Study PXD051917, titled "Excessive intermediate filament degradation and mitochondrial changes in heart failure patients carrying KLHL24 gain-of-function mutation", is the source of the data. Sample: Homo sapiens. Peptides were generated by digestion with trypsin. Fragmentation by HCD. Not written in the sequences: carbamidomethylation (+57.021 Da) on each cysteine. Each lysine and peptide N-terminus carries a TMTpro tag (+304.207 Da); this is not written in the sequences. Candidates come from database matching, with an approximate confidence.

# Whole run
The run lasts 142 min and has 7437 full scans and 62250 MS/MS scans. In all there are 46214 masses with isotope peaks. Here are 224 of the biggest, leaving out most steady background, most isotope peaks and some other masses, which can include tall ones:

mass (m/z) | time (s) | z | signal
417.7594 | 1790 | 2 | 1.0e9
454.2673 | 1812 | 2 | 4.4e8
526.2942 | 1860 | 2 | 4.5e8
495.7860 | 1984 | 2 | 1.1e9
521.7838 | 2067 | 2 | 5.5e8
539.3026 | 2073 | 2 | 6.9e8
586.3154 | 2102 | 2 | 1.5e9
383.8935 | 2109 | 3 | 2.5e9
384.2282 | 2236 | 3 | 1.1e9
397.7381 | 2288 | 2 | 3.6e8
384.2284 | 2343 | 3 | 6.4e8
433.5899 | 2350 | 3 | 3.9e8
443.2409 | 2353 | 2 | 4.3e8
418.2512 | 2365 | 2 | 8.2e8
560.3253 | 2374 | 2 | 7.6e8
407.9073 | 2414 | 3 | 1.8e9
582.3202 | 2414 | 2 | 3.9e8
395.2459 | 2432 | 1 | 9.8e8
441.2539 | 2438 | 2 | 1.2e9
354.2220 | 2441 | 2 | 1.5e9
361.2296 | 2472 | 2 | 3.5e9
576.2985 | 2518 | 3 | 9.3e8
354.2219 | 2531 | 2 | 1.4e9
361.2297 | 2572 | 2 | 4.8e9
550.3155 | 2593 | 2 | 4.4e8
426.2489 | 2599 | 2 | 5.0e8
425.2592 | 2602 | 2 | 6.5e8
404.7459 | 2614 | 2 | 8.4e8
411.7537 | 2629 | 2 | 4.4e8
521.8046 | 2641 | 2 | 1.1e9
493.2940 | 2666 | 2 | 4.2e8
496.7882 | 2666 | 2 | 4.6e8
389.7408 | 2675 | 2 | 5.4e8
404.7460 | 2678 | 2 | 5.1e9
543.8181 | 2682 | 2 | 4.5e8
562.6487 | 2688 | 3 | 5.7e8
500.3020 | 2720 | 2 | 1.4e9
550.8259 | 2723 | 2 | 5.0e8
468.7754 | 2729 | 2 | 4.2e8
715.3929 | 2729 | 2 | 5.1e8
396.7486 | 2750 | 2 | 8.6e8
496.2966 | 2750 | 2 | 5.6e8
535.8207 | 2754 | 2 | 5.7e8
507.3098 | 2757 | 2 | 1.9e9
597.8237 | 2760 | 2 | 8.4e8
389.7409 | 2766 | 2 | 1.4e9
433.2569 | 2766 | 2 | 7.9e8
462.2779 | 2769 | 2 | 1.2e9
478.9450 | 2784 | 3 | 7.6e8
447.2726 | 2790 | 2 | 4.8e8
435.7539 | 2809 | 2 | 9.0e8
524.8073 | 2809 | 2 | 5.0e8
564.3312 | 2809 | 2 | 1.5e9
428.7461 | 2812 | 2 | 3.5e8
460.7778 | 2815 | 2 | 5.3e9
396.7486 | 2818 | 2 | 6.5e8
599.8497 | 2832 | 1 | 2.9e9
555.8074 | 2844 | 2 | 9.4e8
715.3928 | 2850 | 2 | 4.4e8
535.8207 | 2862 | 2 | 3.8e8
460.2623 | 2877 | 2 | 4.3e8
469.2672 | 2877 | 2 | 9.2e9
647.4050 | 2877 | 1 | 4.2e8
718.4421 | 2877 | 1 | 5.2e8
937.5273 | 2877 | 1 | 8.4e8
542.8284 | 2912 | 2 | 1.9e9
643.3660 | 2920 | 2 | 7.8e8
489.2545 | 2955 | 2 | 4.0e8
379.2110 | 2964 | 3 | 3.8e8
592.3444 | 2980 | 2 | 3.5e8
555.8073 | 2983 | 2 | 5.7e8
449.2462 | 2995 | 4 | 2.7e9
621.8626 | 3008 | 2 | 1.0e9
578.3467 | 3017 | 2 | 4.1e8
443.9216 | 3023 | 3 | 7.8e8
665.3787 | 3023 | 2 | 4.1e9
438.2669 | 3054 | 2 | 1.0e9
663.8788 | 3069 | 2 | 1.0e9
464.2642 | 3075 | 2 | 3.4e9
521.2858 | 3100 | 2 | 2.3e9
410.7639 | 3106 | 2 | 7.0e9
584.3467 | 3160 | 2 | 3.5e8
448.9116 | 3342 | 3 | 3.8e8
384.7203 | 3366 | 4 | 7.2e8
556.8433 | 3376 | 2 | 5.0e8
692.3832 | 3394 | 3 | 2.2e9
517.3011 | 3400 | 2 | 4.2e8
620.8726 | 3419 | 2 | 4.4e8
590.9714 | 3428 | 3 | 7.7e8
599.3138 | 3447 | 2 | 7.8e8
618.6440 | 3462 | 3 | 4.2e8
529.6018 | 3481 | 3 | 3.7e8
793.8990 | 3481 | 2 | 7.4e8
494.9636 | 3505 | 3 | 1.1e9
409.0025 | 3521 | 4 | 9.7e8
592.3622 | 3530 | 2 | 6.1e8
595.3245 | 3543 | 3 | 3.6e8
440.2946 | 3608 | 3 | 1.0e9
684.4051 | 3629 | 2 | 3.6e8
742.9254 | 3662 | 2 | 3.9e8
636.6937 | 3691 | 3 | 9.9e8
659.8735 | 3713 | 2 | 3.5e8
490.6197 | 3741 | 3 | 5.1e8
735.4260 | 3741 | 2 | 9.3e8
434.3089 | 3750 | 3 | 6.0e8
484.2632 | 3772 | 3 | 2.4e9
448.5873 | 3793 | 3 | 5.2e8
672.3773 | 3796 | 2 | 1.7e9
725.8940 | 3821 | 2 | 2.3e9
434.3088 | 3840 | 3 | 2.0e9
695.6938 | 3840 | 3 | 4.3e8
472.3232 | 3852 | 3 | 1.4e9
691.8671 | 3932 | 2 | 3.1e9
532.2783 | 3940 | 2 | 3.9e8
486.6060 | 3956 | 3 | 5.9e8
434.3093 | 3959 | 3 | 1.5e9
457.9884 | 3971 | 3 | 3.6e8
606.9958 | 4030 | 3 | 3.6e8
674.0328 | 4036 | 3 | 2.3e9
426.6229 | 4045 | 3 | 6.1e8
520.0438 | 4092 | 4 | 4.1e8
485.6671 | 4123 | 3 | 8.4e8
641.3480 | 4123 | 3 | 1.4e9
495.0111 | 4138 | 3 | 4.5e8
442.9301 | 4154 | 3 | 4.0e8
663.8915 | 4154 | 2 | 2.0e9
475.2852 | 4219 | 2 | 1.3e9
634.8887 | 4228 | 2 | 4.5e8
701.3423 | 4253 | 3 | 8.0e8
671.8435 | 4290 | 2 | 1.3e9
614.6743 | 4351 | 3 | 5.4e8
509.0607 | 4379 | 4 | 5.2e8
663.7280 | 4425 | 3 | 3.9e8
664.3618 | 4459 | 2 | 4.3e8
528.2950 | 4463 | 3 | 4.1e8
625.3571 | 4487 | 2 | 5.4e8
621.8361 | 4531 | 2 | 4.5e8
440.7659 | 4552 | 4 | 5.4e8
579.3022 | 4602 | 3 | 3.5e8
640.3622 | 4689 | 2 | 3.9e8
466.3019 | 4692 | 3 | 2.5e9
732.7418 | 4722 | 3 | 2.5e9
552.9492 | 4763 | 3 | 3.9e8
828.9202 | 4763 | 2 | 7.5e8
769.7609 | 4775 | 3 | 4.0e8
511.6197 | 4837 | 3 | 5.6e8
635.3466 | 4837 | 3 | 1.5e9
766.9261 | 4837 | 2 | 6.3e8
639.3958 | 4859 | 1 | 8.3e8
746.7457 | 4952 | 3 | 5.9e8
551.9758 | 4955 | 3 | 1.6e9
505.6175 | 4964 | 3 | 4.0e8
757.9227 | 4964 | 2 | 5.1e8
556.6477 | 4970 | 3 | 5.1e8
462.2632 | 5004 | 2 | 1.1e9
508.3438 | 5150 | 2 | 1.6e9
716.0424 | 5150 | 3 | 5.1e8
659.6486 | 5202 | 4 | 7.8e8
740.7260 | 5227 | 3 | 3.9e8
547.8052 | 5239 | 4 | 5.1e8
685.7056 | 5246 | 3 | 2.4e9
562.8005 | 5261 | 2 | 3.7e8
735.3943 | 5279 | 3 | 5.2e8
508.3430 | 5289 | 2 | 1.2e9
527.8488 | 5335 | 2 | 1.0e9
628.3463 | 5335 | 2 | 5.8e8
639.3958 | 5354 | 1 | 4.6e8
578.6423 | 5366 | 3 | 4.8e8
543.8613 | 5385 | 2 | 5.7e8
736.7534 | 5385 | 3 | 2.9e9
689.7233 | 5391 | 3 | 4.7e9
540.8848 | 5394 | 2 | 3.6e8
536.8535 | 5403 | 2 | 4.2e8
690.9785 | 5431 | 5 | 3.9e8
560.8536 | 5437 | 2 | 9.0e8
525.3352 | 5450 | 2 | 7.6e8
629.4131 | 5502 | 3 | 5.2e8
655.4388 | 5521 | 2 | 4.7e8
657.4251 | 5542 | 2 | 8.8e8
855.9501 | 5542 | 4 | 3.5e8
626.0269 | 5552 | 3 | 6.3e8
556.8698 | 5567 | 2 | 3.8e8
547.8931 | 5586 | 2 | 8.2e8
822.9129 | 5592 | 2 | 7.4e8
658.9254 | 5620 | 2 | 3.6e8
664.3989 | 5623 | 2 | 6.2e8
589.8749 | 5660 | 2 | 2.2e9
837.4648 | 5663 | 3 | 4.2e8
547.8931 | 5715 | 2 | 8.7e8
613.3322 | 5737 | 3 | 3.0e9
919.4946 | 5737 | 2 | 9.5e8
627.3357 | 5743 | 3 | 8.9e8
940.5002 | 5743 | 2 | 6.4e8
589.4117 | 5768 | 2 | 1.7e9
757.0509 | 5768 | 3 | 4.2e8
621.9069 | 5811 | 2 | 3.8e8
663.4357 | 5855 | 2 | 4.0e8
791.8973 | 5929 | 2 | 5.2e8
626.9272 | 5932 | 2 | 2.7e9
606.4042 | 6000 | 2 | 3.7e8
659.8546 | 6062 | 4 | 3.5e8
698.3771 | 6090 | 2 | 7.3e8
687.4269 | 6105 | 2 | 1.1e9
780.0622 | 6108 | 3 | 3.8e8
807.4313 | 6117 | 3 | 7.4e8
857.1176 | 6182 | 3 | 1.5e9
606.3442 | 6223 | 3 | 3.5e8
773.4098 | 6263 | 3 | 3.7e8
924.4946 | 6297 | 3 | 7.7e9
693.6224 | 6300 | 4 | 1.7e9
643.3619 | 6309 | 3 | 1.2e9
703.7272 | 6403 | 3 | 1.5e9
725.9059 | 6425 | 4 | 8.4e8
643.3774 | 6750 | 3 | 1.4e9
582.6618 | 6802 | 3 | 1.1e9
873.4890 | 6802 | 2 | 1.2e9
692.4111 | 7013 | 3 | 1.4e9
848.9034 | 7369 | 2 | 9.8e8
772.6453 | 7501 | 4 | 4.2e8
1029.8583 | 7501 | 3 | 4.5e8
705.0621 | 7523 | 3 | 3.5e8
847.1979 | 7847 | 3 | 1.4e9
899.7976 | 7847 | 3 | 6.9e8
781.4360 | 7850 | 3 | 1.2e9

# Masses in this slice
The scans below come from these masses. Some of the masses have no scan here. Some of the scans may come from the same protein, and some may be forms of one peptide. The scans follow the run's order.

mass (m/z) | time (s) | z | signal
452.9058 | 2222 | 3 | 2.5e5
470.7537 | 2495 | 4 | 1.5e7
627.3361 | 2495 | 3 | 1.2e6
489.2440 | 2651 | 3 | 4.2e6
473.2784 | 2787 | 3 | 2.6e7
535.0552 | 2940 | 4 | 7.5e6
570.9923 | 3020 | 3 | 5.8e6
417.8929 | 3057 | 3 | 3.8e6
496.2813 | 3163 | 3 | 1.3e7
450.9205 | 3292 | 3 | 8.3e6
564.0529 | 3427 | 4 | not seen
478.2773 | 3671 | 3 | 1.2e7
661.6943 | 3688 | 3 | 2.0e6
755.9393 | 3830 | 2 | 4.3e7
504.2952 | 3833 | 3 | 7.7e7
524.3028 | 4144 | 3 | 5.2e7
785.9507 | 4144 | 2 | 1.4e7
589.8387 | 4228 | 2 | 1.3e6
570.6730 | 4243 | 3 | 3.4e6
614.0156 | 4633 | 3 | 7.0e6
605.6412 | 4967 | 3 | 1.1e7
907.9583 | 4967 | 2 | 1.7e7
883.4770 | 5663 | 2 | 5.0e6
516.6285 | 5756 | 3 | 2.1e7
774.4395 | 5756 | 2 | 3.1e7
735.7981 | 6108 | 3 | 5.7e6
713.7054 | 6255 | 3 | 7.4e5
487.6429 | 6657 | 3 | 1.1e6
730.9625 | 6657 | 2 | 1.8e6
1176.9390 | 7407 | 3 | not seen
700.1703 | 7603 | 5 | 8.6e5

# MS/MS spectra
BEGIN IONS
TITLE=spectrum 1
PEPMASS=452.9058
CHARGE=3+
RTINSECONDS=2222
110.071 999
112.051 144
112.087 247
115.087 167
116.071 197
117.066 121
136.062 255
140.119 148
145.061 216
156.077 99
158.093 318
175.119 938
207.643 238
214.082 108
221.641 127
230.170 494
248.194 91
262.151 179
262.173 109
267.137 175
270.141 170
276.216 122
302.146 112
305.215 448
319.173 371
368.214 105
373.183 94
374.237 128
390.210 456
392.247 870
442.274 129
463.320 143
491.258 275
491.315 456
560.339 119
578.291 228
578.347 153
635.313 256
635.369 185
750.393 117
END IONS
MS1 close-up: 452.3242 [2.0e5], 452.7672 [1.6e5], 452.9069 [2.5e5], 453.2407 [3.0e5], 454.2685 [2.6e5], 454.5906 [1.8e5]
Shortlist:
1. SVSGSGSTAGSR	99%
Fragment matches: immonium R-NH3 (112.087); SG-CO internal (117.066); SG internal (145.061); y1-NH3 (158.093); y1 (175.119); y2 (262.151); y3-NH3 (302.146); whole tag (305.215); y3 (319.173); y4-NH3 (373.183); y4 (390.210); b1 (392.247); a2 (463.320); y5 (491.258); b2 (491.315); b3-H2O (560.339); y6 (578.291); b3 (578.347); y7 (635.313); b4 (635.369)

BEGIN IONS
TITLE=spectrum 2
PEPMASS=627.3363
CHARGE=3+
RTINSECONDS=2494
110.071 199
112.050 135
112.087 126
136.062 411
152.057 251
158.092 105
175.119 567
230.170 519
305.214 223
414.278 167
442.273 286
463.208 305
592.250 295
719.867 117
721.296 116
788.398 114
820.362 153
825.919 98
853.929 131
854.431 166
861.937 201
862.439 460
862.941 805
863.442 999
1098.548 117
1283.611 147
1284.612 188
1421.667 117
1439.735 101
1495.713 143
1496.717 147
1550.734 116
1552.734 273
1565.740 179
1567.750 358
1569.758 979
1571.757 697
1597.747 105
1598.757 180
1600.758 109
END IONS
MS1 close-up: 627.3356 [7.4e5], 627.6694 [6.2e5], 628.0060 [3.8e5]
Shortlist:
1. HGEKVEECQR	99%
Fragment matches: immonium H (110.071); immonium R-NH3 (112.087); y1-NH3 (158.092); y1 (175.119); whole tag (305.214); a1 (414.278); b1 (442.273); y3 (463.208); y4 (592.250); y9^2+ (719.867); y5 (721.296); y6 (820.362)

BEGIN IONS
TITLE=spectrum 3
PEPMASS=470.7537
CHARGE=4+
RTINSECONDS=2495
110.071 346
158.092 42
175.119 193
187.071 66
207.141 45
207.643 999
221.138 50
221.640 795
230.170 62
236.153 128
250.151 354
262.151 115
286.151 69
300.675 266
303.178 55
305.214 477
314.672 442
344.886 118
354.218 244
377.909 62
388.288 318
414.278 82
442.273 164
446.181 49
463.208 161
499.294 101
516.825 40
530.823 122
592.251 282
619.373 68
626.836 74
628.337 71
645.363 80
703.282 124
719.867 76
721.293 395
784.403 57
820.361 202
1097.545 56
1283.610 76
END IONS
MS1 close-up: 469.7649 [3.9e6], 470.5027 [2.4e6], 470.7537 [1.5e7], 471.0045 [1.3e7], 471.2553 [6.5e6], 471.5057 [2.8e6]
The same neutral mass as scan 2, at another charge and at about the same time. The peaks in common include scan 2's b1, y1, y3, y4, y5, y6 and y9^2+.
Shortlist:
1. HGEKVEECQR	99%
Fragment matches: immonium H (110.071); y1-NH3 (158.092); y1 (175.119); GE internal (187.071); b1^2+ (221.640); b2^2+ (250.151); y2-NH3 (286.151); y2 (303.178); whole tag (305.214); b3^2+ (314.672); b4^3+ (354.218); a1 (414.278); b1 (442.273); y3-NH3 (446.181); y3 (463.208); b2 (499.294); b4^2+ (530.823); y4 (592.251); GEK internal (619.373); y7^2+ (626.836); b3 (628.337); y5-H2O (703.282); y9^2+ (719.867); y5 (721.293); y6 (820.361)

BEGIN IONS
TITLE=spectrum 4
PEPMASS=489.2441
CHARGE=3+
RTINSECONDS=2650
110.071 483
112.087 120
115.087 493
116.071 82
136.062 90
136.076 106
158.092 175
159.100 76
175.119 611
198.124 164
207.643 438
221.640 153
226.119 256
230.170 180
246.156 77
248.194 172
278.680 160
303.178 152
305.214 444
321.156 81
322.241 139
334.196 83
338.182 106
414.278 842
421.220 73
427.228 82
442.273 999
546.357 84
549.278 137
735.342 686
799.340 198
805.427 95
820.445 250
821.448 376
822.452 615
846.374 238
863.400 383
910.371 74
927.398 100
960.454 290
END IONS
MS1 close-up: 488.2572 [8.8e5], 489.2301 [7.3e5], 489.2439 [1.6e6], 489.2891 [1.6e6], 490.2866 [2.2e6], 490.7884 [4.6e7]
Shortlist:
1. HPQGEQM[+15.9949]YR	99%
Fragment matches: immonium H (110.071); immonium R-NH3 (112.087); immonium Y (136.076); y1-NH3 (158.092); y1 (175.119); b1^2+ (221.640); whole tag (305.214); y2-NH3 (321.156); b3^2+ (334.196); y2 (338.182); a1 (414.278); y3-CH4SO (421.220); b5^2+ (427.228); b1 (442.273); y4-CH4SO (549.278); y6-CH4SO (735.342); y6 (799.340); y7-CH4SO (863.400); y7-NH3 (910.371); y7 (927.398); y8-CH4SO (960.454)

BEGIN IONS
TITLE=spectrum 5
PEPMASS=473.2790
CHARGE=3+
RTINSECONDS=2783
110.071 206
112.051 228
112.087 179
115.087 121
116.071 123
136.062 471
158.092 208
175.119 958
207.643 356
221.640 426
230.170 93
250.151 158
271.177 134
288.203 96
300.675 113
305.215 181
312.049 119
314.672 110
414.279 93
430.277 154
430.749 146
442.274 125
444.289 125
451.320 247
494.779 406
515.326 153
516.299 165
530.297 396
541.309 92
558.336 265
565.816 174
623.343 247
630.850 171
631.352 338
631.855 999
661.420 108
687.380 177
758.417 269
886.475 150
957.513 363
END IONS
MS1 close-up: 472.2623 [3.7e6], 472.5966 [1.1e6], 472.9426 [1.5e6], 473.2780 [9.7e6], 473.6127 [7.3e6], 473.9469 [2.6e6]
Shortlist:
1. RAQAEQAALR	99%
Fragment matches: immonium R-NH3 (112.087); y1-NH3 (158.092); y1 (175.119); y2-NH3 (271.177); y2 (288.203); whole tag (305.215); y4 (430.277); b5^2+ (430.749); b6^2+ (494.779); b2-NH3 (515.326); b7^2+ (530.297); y5-NH3 (541.309); y5 (558.336); b8^2+ (565.816); y6 (687.380); y7 (758.417); y8 (886.475); y9 (957.513)

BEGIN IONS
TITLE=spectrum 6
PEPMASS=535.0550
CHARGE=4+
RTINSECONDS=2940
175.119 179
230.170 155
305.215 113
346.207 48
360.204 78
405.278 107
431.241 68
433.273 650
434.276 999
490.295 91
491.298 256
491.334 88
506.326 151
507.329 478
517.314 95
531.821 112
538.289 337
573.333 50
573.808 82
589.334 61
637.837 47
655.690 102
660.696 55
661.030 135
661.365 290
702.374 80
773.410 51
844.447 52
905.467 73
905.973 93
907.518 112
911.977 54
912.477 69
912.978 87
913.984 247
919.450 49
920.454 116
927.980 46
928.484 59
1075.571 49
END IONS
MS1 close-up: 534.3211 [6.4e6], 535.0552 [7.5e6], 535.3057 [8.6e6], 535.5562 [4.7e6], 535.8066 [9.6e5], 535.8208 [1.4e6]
Shortlist:
1. REEAAVDAQQQKR	99%
Fragment matches: y1 (175.119); whole tag (305.215); b3^2+ (360.204); b5^2+ (431.241); y6^2+ (531.821); b7^2+ (538.289); b2-NH3 (573.333); b8^2+ (573.808); y7^2+ (589.334); b9^2+ (637.837); b3-NH3 (702.374); b4-NH3 (773.410); b5-NH3 (844.447); b7 (1075.571)

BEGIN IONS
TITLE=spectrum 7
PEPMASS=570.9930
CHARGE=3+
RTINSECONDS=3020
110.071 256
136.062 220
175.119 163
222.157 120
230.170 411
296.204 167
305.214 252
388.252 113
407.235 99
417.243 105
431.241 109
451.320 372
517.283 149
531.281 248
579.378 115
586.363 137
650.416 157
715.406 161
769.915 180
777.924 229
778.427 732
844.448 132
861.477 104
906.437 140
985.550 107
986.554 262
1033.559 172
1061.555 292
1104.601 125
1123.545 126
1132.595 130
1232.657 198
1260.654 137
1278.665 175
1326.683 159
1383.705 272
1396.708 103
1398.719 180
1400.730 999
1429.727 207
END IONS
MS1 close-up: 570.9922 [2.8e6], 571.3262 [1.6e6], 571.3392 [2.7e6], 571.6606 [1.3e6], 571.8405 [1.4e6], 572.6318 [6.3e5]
Shortlist:
1. ARAEEAEAQK	90%
Fragment matches: whole tag (305.214); b5^2+ (431.241); y1 (451.320); b7^2+ (531.281); y2 (579.378); b3-NH3 (586.363); y3 (650.416); b4-NH3 (715.406); b5-NH3 (844.448); b5 (861.477); a7 (1033.559); b7 (1061.555); a8 (1104.601); b8 (1132.595); a9 (1232.657); b9 (1260.654)

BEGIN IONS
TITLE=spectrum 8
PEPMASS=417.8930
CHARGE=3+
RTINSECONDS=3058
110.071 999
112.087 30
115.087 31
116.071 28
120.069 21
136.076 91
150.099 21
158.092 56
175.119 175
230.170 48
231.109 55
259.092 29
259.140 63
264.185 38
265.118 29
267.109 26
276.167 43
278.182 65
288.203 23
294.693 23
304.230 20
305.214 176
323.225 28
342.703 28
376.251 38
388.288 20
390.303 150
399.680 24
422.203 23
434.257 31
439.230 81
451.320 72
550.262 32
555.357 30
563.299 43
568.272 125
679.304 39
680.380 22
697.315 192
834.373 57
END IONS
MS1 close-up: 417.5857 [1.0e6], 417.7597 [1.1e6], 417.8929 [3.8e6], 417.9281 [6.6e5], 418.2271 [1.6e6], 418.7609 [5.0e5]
Shortlist:
1. LHEEYTR	99%
Fragment matches: immonium H (110.071); immonium R-NH3 (112.087); immonium Y (136.076); y1-NH3 (158.092); y1 (175.119); EE internal (259.092); y2-NH3 (259.140); YT internal (265.118); HE internal (267.109); y2 (276.167); b2^2+ (278.182); whole tag (305.214); b3^2+ (342.703); a1 (390.303); y3-NH3 (422.203); y3 (439.230); y4-H2O (550.262); b2 (555.357); y4 (568.272); y5-H2O (679.304); y5 (697.315); y6 (834.373)

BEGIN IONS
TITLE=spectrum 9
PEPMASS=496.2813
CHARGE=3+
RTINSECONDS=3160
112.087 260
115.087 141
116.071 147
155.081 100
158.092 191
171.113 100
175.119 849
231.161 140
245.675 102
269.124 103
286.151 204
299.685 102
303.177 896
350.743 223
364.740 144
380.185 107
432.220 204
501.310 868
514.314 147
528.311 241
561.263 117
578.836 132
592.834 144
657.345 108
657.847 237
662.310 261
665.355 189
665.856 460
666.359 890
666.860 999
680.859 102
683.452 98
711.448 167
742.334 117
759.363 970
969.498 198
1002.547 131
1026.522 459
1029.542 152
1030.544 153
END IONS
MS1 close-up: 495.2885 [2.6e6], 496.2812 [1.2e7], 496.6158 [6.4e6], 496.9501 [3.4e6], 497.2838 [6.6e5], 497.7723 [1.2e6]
Shortlist:
1. RGPLPTEEQR	99%
Fragment matches: immonium R-NH3 (112.087); GP internal (155.081); y1-NH3 (158.092); y1 (175.119); b1^2+ (231.161); y2-NH3 (286.151); b3-NH3^2+ (299.685); y2 (303.177); b4^2+ (364.740); y6^2+ (380.185); y3 (432.220); b2-NH3 (501.310); b7^2+ (528.311); y4 (561.263); b8^2+ (592.834); y5 (662.310); b4-NH3 (711.448); y6-NH3 (742.334); y6 (759.363); y8 (969.498); y9 (1026.522)

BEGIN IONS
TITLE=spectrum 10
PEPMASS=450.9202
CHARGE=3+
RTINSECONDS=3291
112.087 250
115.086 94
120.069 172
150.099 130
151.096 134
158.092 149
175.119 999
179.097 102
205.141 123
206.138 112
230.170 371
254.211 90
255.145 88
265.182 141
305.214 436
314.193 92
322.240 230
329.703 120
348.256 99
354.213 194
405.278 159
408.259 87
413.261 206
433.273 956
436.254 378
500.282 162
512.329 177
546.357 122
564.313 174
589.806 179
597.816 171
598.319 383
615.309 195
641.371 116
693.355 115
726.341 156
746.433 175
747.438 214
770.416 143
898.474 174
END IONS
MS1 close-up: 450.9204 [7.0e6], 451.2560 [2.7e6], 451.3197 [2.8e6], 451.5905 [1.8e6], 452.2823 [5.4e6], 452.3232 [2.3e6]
Shortlist:
1. MQEEVVRR	99%
Fragment matches: immonium R-NH3 (112.087); y1-NH3 (158.092); y1 (175.119); y4^2+ (265.182); whole tag (305.214); y2-NH3 (314.193); y5^2+ (329.703); a1 (408.259); y3-NH3 (413.261); b1 (436.254); y4-NH3 (512.329); b2 (564.313); y5-NH3 (641.371); b3 (693.355); y6-NH3 (770.416); y7-NH3 (898.474)

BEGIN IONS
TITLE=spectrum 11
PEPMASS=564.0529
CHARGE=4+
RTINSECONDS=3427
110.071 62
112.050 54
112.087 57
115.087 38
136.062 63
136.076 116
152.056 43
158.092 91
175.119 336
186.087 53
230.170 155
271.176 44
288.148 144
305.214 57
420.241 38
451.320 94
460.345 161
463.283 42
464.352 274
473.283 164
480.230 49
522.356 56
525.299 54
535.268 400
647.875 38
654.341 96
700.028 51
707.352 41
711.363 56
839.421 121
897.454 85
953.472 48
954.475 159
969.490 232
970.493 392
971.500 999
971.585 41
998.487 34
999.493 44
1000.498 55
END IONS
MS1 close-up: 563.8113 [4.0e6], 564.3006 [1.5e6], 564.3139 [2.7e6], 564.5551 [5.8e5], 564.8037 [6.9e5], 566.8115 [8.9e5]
Shortlist:
1. TLARPGPEPAPATDERDR	60%
Fragment matches: immonium R-NH3 (112.087); y1-NH3 (158.092); y1 (175.119); y4^2+ (288.148); whole tag (305.214); y8^2+ (480.230); b10^2+ (647.875)

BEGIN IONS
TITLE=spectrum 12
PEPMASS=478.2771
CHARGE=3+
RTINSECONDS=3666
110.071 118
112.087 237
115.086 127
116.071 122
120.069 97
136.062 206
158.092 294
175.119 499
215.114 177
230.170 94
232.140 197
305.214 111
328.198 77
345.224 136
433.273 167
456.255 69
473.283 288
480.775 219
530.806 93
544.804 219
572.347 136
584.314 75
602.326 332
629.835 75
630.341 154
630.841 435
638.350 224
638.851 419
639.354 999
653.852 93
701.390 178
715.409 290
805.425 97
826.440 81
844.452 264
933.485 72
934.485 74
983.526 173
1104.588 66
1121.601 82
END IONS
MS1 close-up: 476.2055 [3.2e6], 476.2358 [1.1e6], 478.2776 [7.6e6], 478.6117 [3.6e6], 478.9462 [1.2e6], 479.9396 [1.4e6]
Shortlist:
1. QRELEQLGR	99%
Fragment matches: immonium R-NH3 (112.087); y1-NH3 (158.092); y1 (175.119); y2-NH3 (215.114); y2 (232.140); whole tag (305.214); y3-NH3 (328.198); y3 (345.224); b1 (433.273); y4-NH3 (456.255); y4 (473.283); b5^2+ (480.775); b6^2+ (544.804); b2-NH3 (572.347); y5-H2O (584.314); y5 (602.326); b3-NH3 (701.390); y6 (715.409); y7-H2O (826.440); y7 (844.452); y8-NH3 (983.526)

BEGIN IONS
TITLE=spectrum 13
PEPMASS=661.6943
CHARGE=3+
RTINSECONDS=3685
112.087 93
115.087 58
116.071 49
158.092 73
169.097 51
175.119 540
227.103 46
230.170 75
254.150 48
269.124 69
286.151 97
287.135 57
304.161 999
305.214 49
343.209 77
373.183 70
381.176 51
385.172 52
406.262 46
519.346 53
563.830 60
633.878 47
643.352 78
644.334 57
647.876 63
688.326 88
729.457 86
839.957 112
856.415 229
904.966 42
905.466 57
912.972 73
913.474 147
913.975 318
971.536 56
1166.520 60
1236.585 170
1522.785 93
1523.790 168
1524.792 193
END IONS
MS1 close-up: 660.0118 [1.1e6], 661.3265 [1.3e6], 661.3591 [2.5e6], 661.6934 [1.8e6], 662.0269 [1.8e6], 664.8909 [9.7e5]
Shortlist:
1. TLARPGPEPAPATDER selected as M+1	90%
Fragment matches: immonium R-NH3 (112.087); y1-NH3 (158.092); PA internal (169.097); y1 (175.119); PE internal (227.103); y2-H2O (286.151); y2-NH3 (287.135); y2 (304.161); whole tag (305.214); PGPE internal (381.176); PATD internal (385.172); b1 (406.262); b2 (519.346); b8^2+ (563.830); b10^2+ (647.876); y6 (688.326); b4-NH3 (729.457); b14^2+ (839.957); y8 (856.415); y12 (1236.585)

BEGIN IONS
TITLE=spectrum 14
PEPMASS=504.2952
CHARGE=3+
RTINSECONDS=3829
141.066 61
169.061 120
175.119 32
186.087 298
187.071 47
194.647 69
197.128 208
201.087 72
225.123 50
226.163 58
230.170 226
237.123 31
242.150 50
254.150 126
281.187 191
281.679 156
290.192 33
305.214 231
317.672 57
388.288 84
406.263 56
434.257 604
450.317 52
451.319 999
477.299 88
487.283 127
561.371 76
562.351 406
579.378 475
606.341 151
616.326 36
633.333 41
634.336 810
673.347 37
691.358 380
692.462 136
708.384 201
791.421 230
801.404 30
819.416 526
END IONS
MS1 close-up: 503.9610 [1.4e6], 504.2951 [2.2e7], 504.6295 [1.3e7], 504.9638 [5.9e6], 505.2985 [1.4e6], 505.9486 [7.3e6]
Shortlist:
1. EAEGQLQK	99%
Fragment matches: EG-H2O internal (169.061); GQ internal (186.087); EG internal (187.071); AE internal (201.087); y1^2+ (226.163); QL internal (242.150); y2-NH3^2+ (281.679); y2^2+ (290.192); whole tag (305.214); a1 (406.263); b1 (434.257); y1 (451.319); a2 (477.299); b2-H2O (487.283); y2-H2O (561.371); y2-NH3 (562.351); y2 (579.378); a3 (606.341); b3-H2O (616.326); b3 (634.336); b4-H2O (673.347); b4 (691.358); y3 (692.462); a5 (791.421); b5-H2O (801.404); b5 (819.416)

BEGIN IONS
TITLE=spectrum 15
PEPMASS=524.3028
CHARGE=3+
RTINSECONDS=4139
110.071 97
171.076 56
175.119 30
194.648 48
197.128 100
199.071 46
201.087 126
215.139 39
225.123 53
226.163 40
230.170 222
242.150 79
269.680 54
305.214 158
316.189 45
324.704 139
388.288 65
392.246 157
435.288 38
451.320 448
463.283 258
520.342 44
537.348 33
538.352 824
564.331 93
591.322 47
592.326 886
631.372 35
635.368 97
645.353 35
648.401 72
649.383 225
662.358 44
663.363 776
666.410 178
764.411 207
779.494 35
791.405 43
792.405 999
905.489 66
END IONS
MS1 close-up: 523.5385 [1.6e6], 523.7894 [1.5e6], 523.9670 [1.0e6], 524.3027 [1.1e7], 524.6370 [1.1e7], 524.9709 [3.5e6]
Shortlist:
1. SAEAELQSK	99%
Fragment matches: AE internal (201.087); y1^2+ (226.163); LQ internal (242.150); y2^2+ (269.680); whole tag (305.214); y3-H2O^2+ (324.704); b1 (392.246); a2 (435.288); y1 (451.320); b2 (463.283); y2-H2O (520.342); y2 (538.352); a3 (564.331); b3 (592.326); a4 (635.368); b4-H2O (645.353); y3-H2O (648.401); y3-NH3 (649.383); b4 (663.363); y3 (666.410); a5 (764.411); y4 (779.494); b5 (792.405); b6 (905.489)

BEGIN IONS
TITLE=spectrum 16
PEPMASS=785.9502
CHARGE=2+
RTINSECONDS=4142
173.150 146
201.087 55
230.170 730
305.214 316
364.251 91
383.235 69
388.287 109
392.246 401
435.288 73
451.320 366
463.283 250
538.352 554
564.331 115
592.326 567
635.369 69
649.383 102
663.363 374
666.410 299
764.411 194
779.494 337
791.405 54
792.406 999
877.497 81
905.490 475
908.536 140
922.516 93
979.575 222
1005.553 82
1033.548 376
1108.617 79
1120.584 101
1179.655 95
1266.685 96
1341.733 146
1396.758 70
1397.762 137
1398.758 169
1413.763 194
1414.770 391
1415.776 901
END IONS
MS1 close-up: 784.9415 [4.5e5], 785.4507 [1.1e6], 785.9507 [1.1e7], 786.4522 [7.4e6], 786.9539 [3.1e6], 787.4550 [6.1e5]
Same neutral mass as scan 15, in a different charge state and at about the same time. Recurring here: scan 15's b3, b4, b5, b6, y1, y2, y3 and y4.
Shortlist:
1. SAEAELQSK	99%
Fragment matches: AE internal (201.087); whole tag (305.214); a1 (364.251); b1 (392.246); a2 (435.288); y1 (451.320); b2 (463.283); y2 (538.352); a3 (564.331); b3 (592.326); a4 (635.369); y3-NH3 (649.383); b4 (663.363); y3 (666.410); a5 (764.411); y4 (779.494); b5 (792.406); a6 (877.497); b6 (905.490); y5 (908.536); y6 (979.575); a7 (1005.553); b7 (1033.548); y7 (1108.617); b8 (1120.584); y8 (1179.655)

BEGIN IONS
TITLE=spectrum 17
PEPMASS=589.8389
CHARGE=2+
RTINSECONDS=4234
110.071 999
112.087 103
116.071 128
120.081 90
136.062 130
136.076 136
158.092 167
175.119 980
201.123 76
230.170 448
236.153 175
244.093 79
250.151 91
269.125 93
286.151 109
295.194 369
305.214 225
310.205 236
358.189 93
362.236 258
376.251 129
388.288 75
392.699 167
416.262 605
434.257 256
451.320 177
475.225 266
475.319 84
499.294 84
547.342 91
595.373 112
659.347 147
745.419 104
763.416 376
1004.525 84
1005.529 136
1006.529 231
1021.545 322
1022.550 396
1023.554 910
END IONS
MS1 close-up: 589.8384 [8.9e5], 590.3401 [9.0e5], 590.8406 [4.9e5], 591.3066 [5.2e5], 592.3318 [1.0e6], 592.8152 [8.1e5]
Shortlist:
1. ELTDLQR	65%
2. EISEIQR	20%
The fragments do not clearly separate these candidates.
Fragment matches, taking the likeliest candidate: immonium R-NH3 (112.087); y1-NH3 (158.092); y1 (175.119); y2-NH3 (286.151); whole tag (305.214); y3 (416.262); b1 (434.257); b2 (547.342); y6 (745.419); b4 (763.416)

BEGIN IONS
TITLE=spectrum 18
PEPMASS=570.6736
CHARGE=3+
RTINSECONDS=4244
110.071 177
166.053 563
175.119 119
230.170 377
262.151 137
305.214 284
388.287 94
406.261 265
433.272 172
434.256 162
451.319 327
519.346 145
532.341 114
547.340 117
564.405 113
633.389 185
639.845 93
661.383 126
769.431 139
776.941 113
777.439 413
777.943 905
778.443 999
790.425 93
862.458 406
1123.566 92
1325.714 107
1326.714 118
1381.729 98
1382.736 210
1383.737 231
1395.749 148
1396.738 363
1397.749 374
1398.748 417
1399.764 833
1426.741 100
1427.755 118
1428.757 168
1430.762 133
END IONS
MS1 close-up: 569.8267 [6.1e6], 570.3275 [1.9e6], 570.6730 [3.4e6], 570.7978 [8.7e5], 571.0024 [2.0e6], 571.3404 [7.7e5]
Shortlist:
1. QVEEAERLK	90%
Fragment matches: whole tag (305.214); b1 (433.272); y1 (451.319); b2 (532.341); y2 (564.405); a3 (633.389); b3 (661.383); b4 (790.425)

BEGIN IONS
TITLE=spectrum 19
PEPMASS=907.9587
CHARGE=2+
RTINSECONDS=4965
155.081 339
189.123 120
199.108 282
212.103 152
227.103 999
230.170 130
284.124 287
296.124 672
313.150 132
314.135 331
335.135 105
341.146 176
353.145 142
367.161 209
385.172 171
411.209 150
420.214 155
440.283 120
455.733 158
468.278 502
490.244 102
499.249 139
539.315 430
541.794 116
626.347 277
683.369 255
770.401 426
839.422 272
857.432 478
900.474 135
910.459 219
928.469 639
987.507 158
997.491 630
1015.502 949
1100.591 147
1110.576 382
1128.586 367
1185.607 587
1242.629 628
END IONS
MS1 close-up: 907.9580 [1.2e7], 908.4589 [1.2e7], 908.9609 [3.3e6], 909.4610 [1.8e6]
Shortlist:
1. YASGSSASLGGPESAVA	99%
Fragment matches: GP internal (155.081); y2 (189.123); PE-CO internal (199.108); GGP internal (212.103); PE internal (227.103); GPE internal (284.124); PES-H2O internal (296.124); PES internal (314.135); GGPE internal (341.146); PESA internal (385.172); a1 (440.283); b1 (468.278); b2 (539.315); b3 (626.347); b4 (683.369); b5 (770.401); b6-H2O (839.422); b6 (857.432); a7 (900.474); b7-H2O (910.459); b7 (928.469); a8 (987.507); b8-H2O (997.491); b8 (1015.502); a9 (1100.591); b9-H2O (1110.576); b9 (1128.586); b10 (1185.607); b11 (1242.629)

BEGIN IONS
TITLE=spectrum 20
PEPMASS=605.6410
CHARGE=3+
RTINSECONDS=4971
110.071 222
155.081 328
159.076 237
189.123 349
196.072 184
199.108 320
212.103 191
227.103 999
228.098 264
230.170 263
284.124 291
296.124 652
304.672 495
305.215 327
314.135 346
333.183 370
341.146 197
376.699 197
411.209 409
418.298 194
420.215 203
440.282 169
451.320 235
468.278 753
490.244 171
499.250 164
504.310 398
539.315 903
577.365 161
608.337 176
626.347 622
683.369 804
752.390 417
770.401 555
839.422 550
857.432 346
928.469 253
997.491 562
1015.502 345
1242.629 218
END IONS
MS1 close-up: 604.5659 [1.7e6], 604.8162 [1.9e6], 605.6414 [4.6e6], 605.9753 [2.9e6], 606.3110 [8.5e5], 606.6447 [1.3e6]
The same neutral mass as scan 19, at another charge and at about the same time. Recurring here: scan 19's b3, b4, b5, b6, b7, b8, b11 and y2.
Shortlist:
1. YASGSSASLGGPESAVA	99%
Fragment matches: GP internal (155.081); AS internal (159.076); y2 (189.123); PE-CO internal (199.108); GGP internal (212.103); PE internal (227.103); GPE internal (284.124); PES-H2O internal (296.124); whole tag (305.215); PES internal (314.135); GGPE internal (341.146); a1 (440.282); b1 (468.278); b2 (539.315); b3-H2O (608.337); b3 (626.347); b4 (683.369); b5-H2O (752.390); b5 (770.401); b6-H2O (839.422); b6 (857.432); b7 (928.469); b8-H2O (997.491); b8 (1015.502); b11 (1242.629)

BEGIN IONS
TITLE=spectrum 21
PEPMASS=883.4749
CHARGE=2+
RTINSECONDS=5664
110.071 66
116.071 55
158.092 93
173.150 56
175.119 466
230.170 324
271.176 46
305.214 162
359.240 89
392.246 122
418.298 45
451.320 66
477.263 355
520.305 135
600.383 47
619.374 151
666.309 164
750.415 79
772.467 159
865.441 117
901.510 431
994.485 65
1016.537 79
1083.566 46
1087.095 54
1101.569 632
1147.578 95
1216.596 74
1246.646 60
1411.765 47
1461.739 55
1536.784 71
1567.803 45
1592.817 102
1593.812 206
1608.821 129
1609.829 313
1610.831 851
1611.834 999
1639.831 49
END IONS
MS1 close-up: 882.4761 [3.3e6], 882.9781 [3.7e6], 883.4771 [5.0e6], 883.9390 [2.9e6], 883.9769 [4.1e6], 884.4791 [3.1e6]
Shortlist:
1. SQVMDEATALQLR	99%
Fragment matches: y1-NH3 (158.092); y1 (175.119); y2-NH3 (271.176); whole tag (305.214); b1 (392.246); b2 (520.305); y5 (600.383); b3 (619.374); b4 (750.415); y7 (772.467); b5 (865.441); y8 (901.510); b6 (994.485); y9 (1016.537); y10 (1147.578); y11 (1246.646)

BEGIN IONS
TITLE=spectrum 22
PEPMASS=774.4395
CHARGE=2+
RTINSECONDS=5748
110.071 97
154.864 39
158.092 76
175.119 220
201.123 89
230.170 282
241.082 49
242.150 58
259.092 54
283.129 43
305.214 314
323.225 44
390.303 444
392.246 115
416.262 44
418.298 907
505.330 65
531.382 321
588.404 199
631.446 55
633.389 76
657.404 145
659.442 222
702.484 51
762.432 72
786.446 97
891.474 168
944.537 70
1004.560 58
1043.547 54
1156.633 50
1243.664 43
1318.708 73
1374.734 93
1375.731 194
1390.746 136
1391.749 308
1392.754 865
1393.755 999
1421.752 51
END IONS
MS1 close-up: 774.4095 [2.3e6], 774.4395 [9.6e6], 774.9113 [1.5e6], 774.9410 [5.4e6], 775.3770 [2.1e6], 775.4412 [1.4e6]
Shortlist:
1. SIQEELQQLR	99%
Fragment matches: y1-NH3 (158.092); y1 (175.119); whole tag (305.214); b1 (392.246); y3 (416.262); b2 (505.330); b3 (633.389); y5 (657.404); b4 (762.432); y6 (786.446); b5 (891.474); b6 (1004.560); y8 (1043.547); y9 (1156.633)

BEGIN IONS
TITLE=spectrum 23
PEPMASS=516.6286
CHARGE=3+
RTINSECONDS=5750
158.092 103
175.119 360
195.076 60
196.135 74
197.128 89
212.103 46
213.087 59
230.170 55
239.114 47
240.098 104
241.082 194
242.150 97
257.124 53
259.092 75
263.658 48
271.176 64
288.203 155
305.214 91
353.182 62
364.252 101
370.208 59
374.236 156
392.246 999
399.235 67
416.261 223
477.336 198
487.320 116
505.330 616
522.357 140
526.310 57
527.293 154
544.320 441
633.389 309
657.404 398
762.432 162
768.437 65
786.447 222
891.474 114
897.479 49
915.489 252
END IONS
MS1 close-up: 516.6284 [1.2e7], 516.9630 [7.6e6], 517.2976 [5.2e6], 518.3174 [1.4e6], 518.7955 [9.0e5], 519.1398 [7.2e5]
Same neutral mass as scan 22, at another charge and at about the same time. Shared peaks include that scan's b2, b3, b4, b5, y1, y3, y5 and y6.
Shortlist:
1. SIQEELQQLR	99%
Fragment matches: y1-NH3 (158.092); y1 (175.119); EE-H2O internal (241.082); IQ internal (242.150); QQ internal (257.124); EE internal (259.092); y2-NH3 (271.176); y2 (288.203); whole tag (305.214); a1 (364.252); LQQ internal (370.208); b1 (392.246); y3-NH3 (399.235); y3 (416.261); a2 (477.336); b2-H2O (487.320); b2 (505.330); y4-H2O (526.310); y4-NH3 (527.293); y4 (544.320); b3 (633.389); y5 (657.404); b4 (762.432); y6-H2O (768.437); y6 (786.447); b5 (891.474); y7-H2O (897.479); y7 (915.489)

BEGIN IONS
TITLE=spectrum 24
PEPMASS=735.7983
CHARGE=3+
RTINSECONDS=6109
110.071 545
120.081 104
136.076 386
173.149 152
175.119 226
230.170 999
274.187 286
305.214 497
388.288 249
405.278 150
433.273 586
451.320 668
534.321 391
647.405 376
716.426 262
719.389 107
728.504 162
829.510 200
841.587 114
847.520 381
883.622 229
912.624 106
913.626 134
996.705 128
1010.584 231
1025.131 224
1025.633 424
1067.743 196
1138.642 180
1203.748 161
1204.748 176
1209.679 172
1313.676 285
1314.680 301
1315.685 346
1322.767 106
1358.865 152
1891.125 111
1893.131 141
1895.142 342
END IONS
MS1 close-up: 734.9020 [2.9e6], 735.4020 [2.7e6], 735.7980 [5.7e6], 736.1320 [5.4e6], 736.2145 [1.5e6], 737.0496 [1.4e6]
Shortlist:
1. QTLSIYQALKK	99%
Fragment matches: immonium Y (136.076); whole tag (305.214); a1 (405.278); b1 (433.273); y1 (451.320); b2 (534.321); b3 (647.405); b4-H2O (716.426); b5-H2O (829.510); b5 (847.520); y2 (883.622); y3 (996.705); b6 (1010.584); y4 (1067.743); b7 (1138.642); b8 (1209.679); b9 (1322.767); y6 (1358.865)

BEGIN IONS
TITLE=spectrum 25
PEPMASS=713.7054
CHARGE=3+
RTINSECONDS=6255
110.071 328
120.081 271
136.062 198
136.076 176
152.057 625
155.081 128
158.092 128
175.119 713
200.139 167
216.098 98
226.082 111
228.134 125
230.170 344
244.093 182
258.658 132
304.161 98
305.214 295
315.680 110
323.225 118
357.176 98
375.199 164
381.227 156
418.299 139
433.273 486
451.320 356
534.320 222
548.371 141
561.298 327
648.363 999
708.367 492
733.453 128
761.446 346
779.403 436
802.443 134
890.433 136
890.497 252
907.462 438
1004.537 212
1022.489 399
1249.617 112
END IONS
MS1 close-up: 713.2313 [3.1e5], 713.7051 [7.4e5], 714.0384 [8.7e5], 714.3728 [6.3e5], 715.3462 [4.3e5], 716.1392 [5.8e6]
Shortlist:
1. QTNLENLDQAFSVAER	99%
Fragment matches: immonium F (120.081); y1-NH3 (158.092); y1 (175.119); NL-CO internal (200.139); TN internal (216.098); EN-H2O internal (226.082); NL internal (228.134); EN internal (244.093); y2 (304.161); whole tag (305.214); NLE internal (357.176); y3 (375.199); b1 (433.273); b2 (534.320); y5 (561.298); b3 (648.363); y6 (708.367); a4 (733.453); b4 (761.446); y7 (779.403); y8-NH3 (890.433); b5 (890.497); y8 (907.462); b6 (1004.537); y9 (1022.489); y11 (1249.617)

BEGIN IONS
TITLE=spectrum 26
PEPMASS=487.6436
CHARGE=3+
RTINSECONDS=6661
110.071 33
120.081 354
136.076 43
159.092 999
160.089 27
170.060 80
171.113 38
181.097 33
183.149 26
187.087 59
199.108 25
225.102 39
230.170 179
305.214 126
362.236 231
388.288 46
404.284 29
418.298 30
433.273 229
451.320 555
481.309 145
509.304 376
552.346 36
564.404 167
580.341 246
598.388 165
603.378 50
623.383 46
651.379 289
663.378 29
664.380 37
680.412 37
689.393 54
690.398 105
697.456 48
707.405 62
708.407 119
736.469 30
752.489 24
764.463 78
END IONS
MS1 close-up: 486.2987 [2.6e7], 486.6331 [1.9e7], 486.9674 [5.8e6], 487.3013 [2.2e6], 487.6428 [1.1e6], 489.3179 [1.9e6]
Shortlist:
1. QFAIVFK	99%
Fragment matches: immonium F (120.081); whole tag (305.214); b1 (433.273); y1 (451.320); a2 (552.346); b2 (580.341); y2 (598.388); a3 (623.383); b3 (651.379); y3 (697.456); a4 (736.469); b4 (764.463)

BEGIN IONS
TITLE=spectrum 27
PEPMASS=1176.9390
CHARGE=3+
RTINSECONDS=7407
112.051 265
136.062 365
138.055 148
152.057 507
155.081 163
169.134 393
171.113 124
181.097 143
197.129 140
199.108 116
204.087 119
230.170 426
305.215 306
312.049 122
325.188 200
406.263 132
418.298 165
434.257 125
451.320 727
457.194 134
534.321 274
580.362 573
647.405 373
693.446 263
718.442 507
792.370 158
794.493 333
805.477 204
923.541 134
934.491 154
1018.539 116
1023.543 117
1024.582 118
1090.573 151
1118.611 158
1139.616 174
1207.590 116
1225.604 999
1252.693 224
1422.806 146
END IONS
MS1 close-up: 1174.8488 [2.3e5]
Shortlist:
1. TQLASW[+31.9898]SDPTEETGPVAGILDTETLEK	90%
Fragment matches: GP internal (155.081); PV-CO internal (169.134); VA internal (171.113); PT-H2O internal (181.097); PV internal (197.129); PT internal (199.108); whole tag (305.215); GPVA internal (325.188); b1 (406.263); y1 (451.320); PTEE internal (457.194); b2 (534.321); y2 (580.362); b3 (647.405); y3 (693.446); b4 (718.442); y4 (794.493); b5 (805.477); y5 (923.541); b6 (1023.543); y6 (1024.582); y7 (1139.616); b8-H2O (1207.590); b8 (1225.604); y8 (1252.693); y10 (1422.806)

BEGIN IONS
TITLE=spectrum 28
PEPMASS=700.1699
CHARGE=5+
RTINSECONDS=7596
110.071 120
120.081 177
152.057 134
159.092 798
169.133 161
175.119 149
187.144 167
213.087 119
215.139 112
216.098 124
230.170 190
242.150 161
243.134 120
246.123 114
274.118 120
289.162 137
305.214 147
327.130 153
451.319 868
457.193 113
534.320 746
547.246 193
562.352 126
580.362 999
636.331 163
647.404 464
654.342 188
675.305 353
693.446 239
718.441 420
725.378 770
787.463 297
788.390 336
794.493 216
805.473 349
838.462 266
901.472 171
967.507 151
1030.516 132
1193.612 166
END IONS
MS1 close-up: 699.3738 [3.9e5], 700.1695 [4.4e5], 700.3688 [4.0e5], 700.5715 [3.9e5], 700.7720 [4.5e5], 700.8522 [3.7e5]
Against scan 27, this peptide measures about 31.98 Da lighter. Shared peaks include that scan's b2, b3, b4, b5, y1, y2, y3 and y4. Moved by the same mass: that scan's b8 to 1193.612.
Shortlist:
1. TQLASWSDPTEETGPVAGILDTETLEK	90%
Fragment matches: immonium W (159.092); TL-CO internal (187.144); DP internal (213.087); TL internal (215.139); QL internal (242.150); LE internal (243.134); SW-CO internal (246.123); SW internal (274.118); whole tag (305.214); y1 (451.319); PTEE internal (457.193); b2 (534.320); y2-H2O (562.352); y2 (580.362); b3 (647.404); y3 (693.446); b4 (718.441); b5-H2O (787.463); y4 (794.493); b5 (805.473); b8 (1193.612)
Apparently also in the isolation window: DFSALESQLQDTQELLQEENR [z=4] - y1 (175.119); y2 (289.162); y4 (547.246); b3 (654.342); y5 (675.305); b4 (725.378); y6 (788.390); b5 (838.462); y7 (901.472); b6 (967.507); y8 (1030.516)

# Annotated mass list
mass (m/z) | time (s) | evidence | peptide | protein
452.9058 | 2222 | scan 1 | SVSGSGSTAGSR | PLEC
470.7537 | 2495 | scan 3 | HGEKVEECQR | PLEC
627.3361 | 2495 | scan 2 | HGEKVEECQR | PLEC
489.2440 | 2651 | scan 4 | HPQGEQM[+15.9949]YR | PLEC
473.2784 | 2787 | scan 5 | RAQAEQAALR | PLEC
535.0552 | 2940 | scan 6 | REEAAVDAQQQKR | PLEC
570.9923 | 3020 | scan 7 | ARAEEAEAQK | PLEC
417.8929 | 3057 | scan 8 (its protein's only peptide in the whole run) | LHEEYTR | MED16 (rests on one peptide)
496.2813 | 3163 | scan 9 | RGPLPTEEQR | PLEC
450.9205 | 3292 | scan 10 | MQEEVVRR | PLEC
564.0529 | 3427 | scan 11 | TLARPGPEPAPATDERDR (uncertain) | PLEC, if the peptide is right
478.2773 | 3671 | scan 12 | QRELEQLGR | PLEC
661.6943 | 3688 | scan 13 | TLARPGPEPAPATDER selected as M+1 | PLEC
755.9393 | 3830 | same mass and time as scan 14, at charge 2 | EAEGQLQK | PLEC
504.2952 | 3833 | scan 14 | EAEGQLQK | PLEC
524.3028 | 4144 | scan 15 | SAEAELQSK | PLEC
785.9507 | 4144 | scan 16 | SAEAELQSK | PLEC
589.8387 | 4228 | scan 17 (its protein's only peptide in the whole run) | ELTDLQR (uncertain) | UBE2D4, if the peptide is right (rests on one peptide)
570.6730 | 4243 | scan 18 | QVEEAERLK | PLEC
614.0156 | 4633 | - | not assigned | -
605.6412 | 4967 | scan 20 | YASGSSASLGGPESAVA | PLEC
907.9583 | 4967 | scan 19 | YASGSSASLGGPESAVA | PLEC
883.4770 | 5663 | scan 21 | SQVMDEATALQLR | PLEC
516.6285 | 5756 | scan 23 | SIQEELQQLR | PLEC
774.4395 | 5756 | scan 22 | SIQEELQQLR | PLEC
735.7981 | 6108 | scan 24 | QTLSIYQALKK | PLEC
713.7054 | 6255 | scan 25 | QTNLENLDQAFSVAER | PLEC
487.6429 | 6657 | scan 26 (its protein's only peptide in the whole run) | QFAIVFK | NFKB1 (rests on one peptide)
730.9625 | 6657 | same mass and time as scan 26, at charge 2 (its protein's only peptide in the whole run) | QFAIVFK | NFKB1 (rests on one peptide)
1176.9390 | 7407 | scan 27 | TQLASW[+31.9898]SDPTEETGPVAGILDTETLEK | PLEC
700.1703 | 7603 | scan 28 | TQLASWSDPTEETGPVAGILDTETLEK | PLEC

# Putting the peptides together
- Scans 1, 2, 3, 4, 5, 6, 7, 9, 10, 12, 13, 14, 15, 16, 18, 19, 20, 21, 22, 23, 24, 25, 27 and 28: 19 peptides of Plectin (PLEC, Q15149). These scans cover residues 129-138, 162-177, 350-365, 601-609, 870-877, 1336-1344, 1398-1407, 1534-1563, 1617-1626, 1710-1718, 2247-2255, 2286-2295, 3839-3849, 4037-4049, 4402-4428, 4616-4627 and 4668-4684 of its 4684 residues. Scan 11 may belong here too.